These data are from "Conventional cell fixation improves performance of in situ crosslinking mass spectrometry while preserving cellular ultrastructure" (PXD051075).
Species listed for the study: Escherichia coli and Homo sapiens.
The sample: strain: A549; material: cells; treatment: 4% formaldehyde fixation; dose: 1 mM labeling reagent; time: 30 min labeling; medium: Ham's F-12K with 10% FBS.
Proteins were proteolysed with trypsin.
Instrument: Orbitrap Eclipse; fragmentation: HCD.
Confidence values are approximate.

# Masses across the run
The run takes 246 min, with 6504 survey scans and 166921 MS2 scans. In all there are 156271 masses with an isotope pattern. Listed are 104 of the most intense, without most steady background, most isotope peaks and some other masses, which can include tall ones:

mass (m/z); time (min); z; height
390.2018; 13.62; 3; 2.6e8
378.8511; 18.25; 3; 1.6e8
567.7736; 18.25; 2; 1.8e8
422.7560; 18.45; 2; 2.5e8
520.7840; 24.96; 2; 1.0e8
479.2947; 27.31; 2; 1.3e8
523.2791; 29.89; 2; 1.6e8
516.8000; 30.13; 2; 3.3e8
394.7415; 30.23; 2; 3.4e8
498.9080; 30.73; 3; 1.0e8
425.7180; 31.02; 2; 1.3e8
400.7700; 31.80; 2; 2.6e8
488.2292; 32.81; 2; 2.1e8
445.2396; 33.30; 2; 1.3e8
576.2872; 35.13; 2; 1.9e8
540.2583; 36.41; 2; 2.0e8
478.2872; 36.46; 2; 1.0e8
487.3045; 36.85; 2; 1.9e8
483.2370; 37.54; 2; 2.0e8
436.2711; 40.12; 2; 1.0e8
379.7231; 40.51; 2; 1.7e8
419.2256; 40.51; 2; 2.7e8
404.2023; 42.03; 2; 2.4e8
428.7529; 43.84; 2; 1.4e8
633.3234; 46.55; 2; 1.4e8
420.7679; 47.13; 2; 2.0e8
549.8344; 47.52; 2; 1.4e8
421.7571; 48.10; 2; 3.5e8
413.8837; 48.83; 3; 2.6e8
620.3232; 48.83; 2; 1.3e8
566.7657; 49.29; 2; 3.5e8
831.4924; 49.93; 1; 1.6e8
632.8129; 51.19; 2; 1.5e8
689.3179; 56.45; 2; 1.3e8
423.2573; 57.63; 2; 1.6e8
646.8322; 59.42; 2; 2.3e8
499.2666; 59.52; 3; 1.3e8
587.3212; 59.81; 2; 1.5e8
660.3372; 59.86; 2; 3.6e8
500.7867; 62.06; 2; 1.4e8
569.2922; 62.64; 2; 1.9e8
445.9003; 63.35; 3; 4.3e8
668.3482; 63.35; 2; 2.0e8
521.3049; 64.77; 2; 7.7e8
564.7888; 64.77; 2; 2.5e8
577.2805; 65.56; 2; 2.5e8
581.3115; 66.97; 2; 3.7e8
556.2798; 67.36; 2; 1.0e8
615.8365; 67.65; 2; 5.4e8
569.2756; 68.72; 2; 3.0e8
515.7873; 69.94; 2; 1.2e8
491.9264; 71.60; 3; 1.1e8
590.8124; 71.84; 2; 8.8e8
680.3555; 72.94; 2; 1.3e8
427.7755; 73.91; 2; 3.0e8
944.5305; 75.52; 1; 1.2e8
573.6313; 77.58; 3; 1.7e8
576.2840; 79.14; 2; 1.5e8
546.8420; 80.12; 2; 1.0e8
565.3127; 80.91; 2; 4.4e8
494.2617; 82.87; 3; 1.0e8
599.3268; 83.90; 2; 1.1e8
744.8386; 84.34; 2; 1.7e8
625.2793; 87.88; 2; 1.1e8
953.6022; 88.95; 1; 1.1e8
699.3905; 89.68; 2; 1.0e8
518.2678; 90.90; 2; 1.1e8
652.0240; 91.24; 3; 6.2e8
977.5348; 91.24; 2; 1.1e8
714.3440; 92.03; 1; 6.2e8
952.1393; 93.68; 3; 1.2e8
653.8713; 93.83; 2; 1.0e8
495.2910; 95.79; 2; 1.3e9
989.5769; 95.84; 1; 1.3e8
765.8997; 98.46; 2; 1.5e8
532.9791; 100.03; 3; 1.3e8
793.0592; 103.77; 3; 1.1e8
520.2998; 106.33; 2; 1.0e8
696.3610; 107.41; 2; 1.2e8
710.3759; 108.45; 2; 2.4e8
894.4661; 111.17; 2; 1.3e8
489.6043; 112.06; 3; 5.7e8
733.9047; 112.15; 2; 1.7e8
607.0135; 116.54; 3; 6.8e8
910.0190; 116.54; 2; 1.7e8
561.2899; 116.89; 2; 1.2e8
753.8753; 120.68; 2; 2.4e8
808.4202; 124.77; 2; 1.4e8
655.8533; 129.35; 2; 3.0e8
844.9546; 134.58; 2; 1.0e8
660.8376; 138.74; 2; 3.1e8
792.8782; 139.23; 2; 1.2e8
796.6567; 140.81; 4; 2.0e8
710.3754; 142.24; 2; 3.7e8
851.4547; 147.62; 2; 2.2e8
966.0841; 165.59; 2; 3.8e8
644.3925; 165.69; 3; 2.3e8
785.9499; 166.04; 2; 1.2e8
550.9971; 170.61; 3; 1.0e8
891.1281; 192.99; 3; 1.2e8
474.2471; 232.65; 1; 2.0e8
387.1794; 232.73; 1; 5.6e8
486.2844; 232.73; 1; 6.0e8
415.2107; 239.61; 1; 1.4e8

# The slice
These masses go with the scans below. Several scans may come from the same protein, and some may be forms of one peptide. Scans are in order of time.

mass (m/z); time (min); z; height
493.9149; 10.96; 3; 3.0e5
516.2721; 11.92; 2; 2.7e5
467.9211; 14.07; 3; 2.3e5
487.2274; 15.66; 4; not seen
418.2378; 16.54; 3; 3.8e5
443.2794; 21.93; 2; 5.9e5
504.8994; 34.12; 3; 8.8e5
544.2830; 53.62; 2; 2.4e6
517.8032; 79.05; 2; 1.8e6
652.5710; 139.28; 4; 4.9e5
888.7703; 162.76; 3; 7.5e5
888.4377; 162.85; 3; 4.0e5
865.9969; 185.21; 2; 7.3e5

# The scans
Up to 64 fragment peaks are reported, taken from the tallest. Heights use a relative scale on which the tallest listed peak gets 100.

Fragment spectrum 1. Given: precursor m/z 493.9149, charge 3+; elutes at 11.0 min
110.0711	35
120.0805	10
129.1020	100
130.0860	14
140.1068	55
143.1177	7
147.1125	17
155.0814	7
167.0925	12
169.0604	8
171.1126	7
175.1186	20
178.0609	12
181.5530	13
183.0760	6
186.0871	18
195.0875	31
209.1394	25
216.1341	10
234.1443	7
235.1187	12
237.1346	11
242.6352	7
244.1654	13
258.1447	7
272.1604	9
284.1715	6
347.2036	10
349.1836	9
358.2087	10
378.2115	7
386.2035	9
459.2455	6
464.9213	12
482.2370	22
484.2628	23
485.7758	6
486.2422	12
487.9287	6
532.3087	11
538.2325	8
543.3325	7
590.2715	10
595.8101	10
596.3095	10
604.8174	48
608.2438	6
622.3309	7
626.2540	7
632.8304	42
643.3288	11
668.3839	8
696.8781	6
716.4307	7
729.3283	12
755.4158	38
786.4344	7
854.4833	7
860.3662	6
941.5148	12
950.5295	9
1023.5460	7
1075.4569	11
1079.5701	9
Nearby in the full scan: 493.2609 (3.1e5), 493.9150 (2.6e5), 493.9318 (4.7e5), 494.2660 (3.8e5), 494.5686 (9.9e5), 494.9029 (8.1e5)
Candidate: GHGSEASVSK[+56.0262]HTAR - fairly high
Source protein: Leucine zipper protein 1 (LUZP1, Q86V48)
Explained peaks: 110.07 immonium H; 167.09 a2; 175.12 y1; 195.09 b2; 242.64 y4++; 258.14 internal ASV; 347.20 y3; 378.21 y6++; 484.26 y4; 608.24 b7-H2O; 626.25 b7; 643.33 y12++; 668.38 y5; 755.42 y6; 854.48 y7; 941.51 y8

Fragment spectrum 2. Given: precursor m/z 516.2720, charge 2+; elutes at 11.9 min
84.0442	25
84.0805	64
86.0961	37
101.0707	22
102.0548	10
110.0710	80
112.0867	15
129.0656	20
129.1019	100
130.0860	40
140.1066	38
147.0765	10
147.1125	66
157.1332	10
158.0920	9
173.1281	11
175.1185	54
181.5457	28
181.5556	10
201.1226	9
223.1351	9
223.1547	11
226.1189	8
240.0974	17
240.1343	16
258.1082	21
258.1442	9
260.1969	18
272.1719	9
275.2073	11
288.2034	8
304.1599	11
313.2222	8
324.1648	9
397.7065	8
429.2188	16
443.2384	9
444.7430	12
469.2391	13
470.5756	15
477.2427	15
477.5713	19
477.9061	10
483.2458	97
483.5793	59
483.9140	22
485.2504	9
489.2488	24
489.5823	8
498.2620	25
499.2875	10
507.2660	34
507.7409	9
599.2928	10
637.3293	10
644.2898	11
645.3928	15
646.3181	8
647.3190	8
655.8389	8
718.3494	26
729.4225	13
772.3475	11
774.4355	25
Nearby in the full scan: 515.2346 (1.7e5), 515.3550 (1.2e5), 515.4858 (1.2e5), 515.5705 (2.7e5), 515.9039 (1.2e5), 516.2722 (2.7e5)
Candidate: QEEKEQIK - high
Source protein: Keratin, type II cuticular Hb6 (KRT86, O43790) (or a close relative), a common contaminant
Explained peaks: 84.04 immonium E-H2O; 84.08 immonium K-NH3; 86.10 immonium L/I; 101.07 a1; 102.05 immonium E; 129.10 y1-H2O; 130.09 y1-NH3; 147.11 y1; 240.10 b2-H2O; 258.11 b2; 260.20 y2; 443.24 y7-H2O++; 499.29 y4-H2O; 507.27 prec-H2O++; 644.29 b5; 645.39 y5; 772.35 b6; 774.44 y6

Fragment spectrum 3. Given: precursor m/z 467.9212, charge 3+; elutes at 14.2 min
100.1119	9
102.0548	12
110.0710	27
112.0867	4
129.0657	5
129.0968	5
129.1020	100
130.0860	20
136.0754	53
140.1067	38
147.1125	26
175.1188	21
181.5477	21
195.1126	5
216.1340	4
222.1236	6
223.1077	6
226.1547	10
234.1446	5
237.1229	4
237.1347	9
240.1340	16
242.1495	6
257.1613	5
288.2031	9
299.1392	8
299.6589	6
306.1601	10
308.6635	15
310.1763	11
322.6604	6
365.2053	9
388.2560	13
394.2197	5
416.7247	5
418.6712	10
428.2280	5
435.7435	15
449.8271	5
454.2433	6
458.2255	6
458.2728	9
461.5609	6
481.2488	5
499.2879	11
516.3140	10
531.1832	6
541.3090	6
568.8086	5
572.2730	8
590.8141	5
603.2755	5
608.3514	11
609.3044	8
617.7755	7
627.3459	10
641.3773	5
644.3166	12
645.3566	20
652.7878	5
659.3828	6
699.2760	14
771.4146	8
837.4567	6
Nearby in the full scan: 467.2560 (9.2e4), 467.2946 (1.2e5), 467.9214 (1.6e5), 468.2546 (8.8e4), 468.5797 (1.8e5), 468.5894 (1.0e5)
Candidate: KQHSYIEQGK[+56.0262]K - fairly high
Source protein: Transcriptional repressor CTCF (CTCF, P49711)
Explained peaks: 102.05 immonium E; 110.07 immonium H; 129.10 y1-H2O; 130.09 y1-NH3; 136.08 immonium Y; 147.11 y1; 240.13 b2-NH3; 257.16 b2; 322.66 b5++; 388.26 y3; 394.22 b3; 481.25 b4; 499.29 y4-NH3; 516.31 y4; 627.35 y5-H2O; 644.32 b5; 645.36 y5

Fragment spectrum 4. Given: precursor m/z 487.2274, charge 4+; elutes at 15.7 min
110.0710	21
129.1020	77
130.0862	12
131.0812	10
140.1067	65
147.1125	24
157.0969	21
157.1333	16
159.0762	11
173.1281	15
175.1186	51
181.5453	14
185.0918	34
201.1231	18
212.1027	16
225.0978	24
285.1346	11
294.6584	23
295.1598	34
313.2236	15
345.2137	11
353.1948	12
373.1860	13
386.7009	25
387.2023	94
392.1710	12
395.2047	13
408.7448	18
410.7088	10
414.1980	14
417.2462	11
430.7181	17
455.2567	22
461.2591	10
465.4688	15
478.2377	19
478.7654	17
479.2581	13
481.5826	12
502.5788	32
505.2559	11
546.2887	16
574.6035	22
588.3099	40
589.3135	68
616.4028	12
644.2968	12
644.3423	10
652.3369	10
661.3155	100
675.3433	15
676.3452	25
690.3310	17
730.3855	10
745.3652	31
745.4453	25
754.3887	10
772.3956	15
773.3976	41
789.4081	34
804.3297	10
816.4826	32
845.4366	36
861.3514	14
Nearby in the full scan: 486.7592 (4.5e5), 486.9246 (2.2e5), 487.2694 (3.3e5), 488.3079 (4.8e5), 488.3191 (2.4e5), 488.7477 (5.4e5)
Candidate: SHTDERPHK[+56.0262]C[+57.0215]HLC[+57.0215]GR - very low
Source protein: Transcriptional repressor CTCF (CTCF, P49711), if the peptide is right
Explained peaks: 110.07 immonium H; 175.12 y1; 225.10 b2; 392.17 y3; 465.47 y14++++; 502.58 y11+++; 505.26 y4; 574.60 y13+++

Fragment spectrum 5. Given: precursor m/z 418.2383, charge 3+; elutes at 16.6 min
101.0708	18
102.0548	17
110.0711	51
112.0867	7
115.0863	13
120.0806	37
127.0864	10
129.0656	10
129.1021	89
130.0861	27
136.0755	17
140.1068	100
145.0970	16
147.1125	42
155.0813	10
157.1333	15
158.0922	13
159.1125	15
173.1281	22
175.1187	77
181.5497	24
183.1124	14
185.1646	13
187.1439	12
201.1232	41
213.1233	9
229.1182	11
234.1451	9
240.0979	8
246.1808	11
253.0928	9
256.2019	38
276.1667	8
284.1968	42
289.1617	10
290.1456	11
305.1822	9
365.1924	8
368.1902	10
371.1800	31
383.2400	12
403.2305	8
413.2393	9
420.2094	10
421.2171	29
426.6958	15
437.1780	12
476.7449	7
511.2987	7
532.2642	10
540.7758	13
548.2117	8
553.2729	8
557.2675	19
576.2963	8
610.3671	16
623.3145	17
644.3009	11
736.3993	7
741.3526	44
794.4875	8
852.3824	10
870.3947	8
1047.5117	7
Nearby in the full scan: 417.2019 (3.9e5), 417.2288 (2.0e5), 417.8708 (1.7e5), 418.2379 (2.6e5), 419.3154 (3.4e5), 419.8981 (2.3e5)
Candidate: VSGGGTK[+56.0262]VQHVK - medium
Source protein: Unconventional myosin-Ie (MYO1E, Q12965), if the peptide is right
Explained peaks: 101.07 immonium Q; 110.07 immonium H; 129.10 y1-H2O; 130.09 y1-NH3; 147.11 y1; 159.11 a2; 246.18 y2; 383.24 y3; 511.30 y4; 610.37 y5; 794.49 y6

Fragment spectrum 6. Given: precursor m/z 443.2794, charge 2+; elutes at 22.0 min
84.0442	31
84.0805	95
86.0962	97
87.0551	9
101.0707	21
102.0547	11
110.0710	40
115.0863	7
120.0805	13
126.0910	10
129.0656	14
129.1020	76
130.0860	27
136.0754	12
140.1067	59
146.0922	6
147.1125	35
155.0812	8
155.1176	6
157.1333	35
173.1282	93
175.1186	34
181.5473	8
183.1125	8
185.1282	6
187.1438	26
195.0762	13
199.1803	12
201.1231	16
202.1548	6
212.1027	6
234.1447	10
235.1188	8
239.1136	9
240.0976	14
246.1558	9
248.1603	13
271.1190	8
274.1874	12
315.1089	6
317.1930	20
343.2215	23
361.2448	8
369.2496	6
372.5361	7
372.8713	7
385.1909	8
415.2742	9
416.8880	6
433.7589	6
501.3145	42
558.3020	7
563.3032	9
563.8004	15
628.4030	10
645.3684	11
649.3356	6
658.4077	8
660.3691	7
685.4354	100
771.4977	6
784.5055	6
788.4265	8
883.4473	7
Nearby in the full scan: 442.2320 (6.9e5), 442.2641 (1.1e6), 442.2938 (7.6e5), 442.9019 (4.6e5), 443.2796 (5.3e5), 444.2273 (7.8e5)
Candidate: TVGKKQPK - fairly high
Source protein: AF4/FMR2 family member 4 (AFF4, Q9UHB7)
Explained peaks: 84.04 immonium Q-NH3; 84.08 immonium K-NH3; 101.07 immonium Q; 129.10 y1-H2O; 130.09 y1-NH3; 147.11 y1; 173.13 a2; 183.11 b2-H2O; 201.12 b2; 343.22 y6++; 685.44 y6; 784.51 y7

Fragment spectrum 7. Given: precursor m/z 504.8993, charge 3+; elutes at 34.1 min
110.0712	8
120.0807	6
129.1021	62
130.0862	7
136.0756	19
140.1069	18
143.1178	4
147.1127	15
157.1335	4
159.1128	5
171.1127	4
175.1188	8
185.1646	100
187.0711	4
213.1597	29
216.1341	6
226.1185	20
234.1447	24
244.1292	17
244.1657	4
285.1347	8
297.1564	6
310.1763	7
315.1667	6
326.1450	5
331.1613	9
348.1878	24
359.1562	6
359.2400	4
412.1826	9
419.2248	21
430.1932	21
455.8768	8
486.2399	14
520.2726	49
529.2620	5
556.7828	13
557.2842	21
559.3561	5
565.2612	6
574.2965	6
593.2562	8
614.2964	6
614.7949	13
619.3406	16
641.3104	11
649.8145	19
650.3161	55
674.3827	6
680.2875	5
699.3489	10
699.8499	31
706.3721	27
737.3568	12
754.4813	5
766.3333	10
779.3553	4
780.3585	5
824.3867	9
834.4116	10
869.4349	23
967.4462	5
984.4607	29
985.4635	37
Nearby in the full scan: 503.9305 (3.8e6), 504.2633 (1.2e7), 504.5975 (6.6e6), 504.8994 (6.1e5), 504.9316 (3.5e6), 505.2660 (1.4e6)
Candidate: FHC[+57.0215]PHC[+57.0215]DTVIAR - fairly high
Source protein: Transcriptional repressor CTCF (CTCF, P49711)
Explained peaks: 110.07 immonium H; 120.08 immonium F; 175.12 y1; 285.13 b2; 359.24 y3; 455.88 y11+++; 486.24 y8++; 559.36 y5; 674.38 y6; 834.41 y7
Probable second peptide in the scan: IVADKDYSVTANSK (3+), giving 147.11 y1; 213.16 b2; 234.14 y2; 348.19 y3; 419.22 y4; 520.27 y5; 619.34 y6; 706.37 y7; 869.43 y8; 984.46 y9

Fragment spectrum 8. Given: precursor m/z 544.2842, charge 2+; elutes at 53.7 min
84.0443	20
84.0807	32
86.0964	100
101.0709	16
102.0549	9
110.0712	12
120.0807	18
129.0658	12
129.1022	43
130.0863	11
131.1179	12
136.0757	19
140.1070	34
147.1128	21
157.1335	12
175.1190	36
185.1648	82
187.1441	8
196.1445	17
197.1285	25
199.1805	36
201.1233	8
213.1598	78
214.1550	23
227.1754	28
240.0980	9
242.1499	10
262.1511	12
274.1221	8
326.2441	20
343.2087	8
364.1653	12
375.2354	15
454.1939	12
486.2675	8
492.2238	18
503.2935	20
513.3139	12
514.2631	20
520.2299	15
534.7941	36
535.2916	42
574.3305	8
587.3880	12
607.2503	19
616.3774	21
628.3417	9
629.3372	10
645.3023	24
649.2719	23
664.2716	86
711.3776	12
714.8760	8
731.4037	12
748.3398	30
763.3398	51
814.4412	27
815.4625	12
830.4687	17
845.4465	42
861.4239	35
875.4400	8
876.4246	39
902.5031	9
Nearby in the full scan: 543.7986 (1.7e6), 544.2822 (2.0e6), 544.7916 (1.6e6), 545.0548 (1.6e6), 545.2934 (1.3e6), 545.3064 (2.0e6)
Candidate: QEEK[+56.0262]EQIK - very low or IC[+57.0215]SVDGIPAR - very low
Another sequence also explains some of the peaks.
Source protein: Keratin, type II cuticular Hb6 (KRT86, O43790) (or a close relative), a common contaminant, if the peptide is right
Explained peaks (best match): 84.04 immonium E-H2O; 84.08 immonium K-NH3; 86.10 immonium L/I; 101.07 a1; 102.05 immonium E; 129.10 y1-H2O; 130.09 y1-NH3; 147.11 y1; 240.10 b2-H2O; 830.47 y6

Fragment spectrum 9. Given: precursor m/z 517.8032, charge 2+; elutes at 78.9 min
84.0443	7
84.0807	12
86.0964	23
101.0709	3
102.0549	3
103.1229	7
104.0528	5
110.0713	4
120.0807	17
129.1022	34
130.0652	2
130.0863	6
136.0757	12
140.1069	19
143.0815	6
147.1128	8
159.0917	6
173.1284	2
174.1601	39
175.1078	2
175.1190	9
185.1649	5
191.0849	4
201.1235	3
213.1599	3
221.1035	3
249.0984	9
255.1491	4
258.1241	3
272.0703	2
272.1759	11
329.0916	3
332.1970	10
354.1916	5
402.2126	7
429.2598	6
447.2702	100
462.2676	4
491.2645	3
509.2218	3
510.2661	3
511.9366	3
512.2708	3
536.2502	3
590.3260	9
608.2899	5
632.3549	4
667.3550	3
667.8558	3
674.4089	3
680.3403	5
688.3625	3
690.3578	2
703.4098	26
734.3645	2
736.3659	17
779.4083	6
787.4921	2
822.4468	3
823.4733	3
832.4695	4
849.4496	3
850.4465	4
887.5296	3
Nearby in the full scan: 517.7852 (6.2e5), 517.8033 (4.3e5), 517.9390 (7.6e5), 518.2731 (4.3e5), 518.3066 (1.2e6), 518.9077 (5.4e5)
Candidate: FK[+56.0262]LQSLSR - medium
Source protein: Leucine zipper protein 1 (LUZP1, Q86V48), if the peptide is right
Explained peaks: 84.04 immonium Q-NH3; 86.10 immonium L/I; 101.07 immonium Q; 120.08 immonium F; 175.12 y1; 332.20 b2; 462.27 y4; 590.33 y5; 703.41 y6; 887.53 y7

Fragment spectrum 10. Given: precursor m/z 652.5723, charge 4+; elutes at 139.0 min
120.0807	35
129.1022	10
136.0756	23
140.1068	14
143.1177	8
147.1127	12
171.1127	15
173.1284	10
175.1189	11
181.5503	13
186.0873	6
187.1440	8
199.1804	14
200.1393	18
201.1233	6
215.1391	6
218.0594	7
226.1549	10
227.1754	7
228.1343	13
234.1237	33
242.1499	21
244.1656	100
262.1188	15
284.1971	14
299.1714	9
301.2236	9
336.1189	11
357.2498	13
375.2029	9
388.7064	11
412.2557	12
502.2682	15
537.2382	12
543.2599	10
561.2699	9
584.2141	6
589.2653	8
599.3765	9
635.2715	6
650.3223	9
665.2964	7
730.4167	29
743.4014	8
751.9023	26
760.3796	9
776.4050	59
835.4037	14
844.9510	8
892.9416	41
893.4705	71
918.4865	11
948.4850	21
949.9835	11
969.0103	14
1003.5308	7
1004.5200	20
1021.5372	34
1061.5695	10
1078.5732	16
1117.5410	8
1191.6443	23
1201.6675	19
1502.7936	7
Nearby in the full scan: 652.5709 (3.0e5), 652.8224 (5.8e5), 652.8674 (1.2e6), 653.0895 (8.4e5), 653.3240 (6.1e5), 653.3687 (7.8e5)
Candidate: NFIGDYIGMEEHPELQQFVGKR - low
Source protein: Unconventional myosin-Ie (MYO1E, Q12965), if the peptide is right
Explained peaks: 120.08 immonium F; 136.08 immonium Y; 175.12 y1; 234.12 a2; 262.12 b2; 375.20 b3; 892.94 y15++; 1201.67 y10
Probable second peptide in the scan: LGLQYMELIPK (2+), giving 147.11 y1; 171.11 b2; 244.17 y2; 284.20 b3; 357.25 y3; 412.26 b4; 599.38 y5; 730.42 y6; 835.40 b7; 948.49 b8; 1021.54 y8; 1061.57 b9; 1191.64 y10

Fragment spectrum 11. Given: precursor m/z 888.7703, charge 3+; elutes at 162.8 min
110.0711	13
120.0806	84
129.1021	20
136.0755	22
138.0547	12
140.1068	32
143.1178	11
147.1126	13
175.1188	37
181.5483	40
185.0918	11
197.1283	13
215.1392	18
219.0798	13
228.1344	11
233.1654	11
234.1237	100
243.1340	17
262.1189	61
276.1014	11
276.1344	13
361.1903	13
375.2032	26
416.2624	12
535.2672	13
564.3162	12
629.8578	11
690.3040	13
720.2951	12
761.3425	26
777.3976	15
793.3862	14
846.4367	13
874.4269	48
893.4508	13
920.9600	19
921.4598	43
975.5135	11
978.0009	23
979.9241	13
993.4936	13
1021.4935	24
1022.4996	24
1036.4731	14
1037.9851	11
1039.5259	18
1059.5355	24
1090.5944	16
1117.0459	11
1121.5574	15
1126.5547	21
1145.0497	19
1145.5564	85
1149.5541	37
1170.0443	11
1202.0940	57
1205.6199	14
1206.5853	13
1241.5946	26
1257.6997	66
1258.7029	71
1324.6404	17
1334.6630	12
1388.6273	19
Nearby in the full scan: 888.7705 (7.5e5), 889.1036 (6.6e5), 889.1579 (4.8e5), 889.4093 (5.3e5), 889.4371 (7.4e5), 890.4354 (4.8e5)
Candidate: NFIGDYIGMEEHPELQQFVGK[+56.0262]R as its M+1 isotope - low
Source protein: Unconventional myosin-Ie (MYO1E, Q12965), if the peptide is right
Explained peaks: 110.07 immonium H; 120.08 immonium F; 136.08 immonium Y; 175.12 y1; 234.12 a2; 262.12 b2; 375.20 b3; 416.26 y3; 920.96 y15++; 921.46 y15++ M+1; 1145.05 y19++; 1145.56 y19++ M+1; 1257.70 y10; 1258.70 y10 M+1

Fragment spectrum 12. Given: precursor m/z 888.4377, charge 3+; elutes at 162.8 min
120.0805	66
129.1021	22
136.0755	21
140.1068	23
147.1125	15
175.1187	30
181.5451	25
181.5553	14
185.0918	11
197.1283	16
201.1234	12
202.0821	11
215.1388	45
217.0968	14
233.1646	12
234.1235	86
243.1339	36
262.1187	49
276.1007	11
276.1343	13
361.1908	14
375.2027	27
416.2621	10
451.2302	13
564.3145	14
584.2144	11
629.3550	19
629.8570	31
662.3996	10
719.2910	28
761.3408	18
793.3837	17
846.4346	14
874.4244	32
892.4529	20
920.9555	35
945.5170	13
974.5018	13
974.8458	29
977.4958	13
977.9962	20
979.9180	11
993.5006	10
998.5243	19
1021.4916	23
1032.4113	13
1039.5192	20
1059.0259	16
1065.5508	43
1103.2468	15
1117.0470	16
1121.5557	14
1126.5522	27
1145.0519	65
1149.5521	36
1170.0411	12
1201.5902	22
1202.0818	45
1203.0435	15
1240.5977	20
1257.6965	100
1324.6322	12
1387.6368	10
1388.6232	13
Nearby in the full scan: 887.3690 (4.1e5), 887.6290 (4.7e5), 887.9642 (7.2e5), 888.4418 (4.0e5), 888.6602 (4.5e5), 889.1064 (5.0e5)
Candidate: no reliable match

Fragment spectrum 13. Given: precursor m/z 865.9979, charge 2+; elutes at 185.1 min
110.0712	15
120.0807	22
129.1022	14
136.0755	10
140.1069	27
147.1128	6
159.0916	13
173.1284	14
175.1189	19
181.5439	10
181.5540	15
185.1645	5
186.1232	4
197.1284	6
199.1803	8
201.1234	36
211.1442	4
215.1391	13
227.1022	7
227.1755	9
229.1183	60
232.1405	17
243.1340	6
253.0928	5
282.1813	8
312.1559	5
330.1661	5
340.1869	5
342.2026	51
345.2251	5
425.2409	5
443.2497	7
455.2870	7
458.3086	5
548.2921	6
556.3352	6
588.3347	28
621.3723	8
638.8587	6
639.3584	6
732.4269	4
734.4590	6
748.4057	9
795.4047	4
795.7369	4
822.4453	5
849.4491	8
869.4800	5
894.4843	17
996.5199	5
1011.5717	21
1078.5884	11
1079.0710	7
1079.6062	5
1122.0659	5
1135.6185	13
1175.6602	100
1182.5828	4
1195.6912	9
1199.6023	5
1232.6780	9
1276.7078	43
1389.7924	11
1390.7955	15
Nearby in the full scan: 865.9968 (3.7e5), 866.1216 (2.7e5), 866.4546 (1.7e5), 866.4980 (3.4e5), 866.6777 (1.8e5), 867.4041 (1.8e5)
Candidate: DLLLTPK[+56.0262]C[+57.0215]LYLIGR - fairly high
Source protein: Unconventional myosin-Ie (MYO1E, Q12965)
Explained peaks: 136.08 immonium Y; 175.12 y1; 197.13 internal LT-H2O; 199.18 internal LL-CO; 201.12 a2; 215.14 internal LT; 227.18 internal LL; 229.12 b2; 232.14 y2; 282.18 internal PK[+56.0262]; 342.20 b3; 345.23 y3; 455.29 b4; 458.31 y4; 556.34 b5; 588.33 y9++; 621.37 y5; 638.86 y10++; 639.36 y10++ M+1; 734.46 y6; 894.48 y7; 1175.66 y9; 1276.71 y10; 1389.79 y11; 1390.80 y11 M+1

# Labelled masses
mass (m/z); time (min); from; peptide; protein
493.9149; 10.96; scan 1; GHGSEASVSK[+56.0262]HTAR; LUZP1
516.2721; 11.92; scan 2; QEEKEQIK; KRT86 (or a close relative), a contaminant
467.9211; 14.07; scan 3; KQHSYIEQGK[+56.0262]K; CTCF
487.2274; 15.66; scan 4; SHTDERPHK[+56.0262]C[+57.0215]HLC[+57.0215]GR (only a guess); CTCF, if the peptide is right
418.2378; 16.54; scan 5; VSGGGTK[+56.0262]VQHVK (uncertain); MYO1E, if the peptide is right
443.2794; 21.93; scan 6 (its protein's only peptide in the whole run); TVGKKQPK; AFF4 (rests on one peptide)
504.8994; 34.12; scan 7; FHC[+57.0215]PHC[+57.0215]DTVIAR; CTCF
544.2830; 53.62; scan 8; QEEK[+56.0262]EQIK (only a guess); KRT86 (or a close relative), a contaminant, if the peptide is right
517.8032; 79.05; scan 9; FK[+56.0262]LQSLSR (uncertain); LUZP1, if the peptide is right
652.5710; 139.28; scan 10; NFIGDYIGMEEHPELQQFVGKR (uncertain); MYO1E, if the peptide is right
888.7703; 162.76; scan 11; NFIGDYIGMEEHPELQQFVGK[+56.0262]R as its M+1 isotope (only a guess); MYO1E, if the peptide is right
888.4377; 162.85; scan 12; unknown; -
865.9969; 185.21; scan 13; DLLLTPK[+56.0262]C[+57.0215]LYLIGR; MYO1E

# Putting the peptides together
- Scans 3 and 7: 2 peptides of Transcriptional repressor CTCF (CTCF, P49711). These scans cover residues 437-448 and 458-468 of its 727 residues. Scan 4 may belong here too.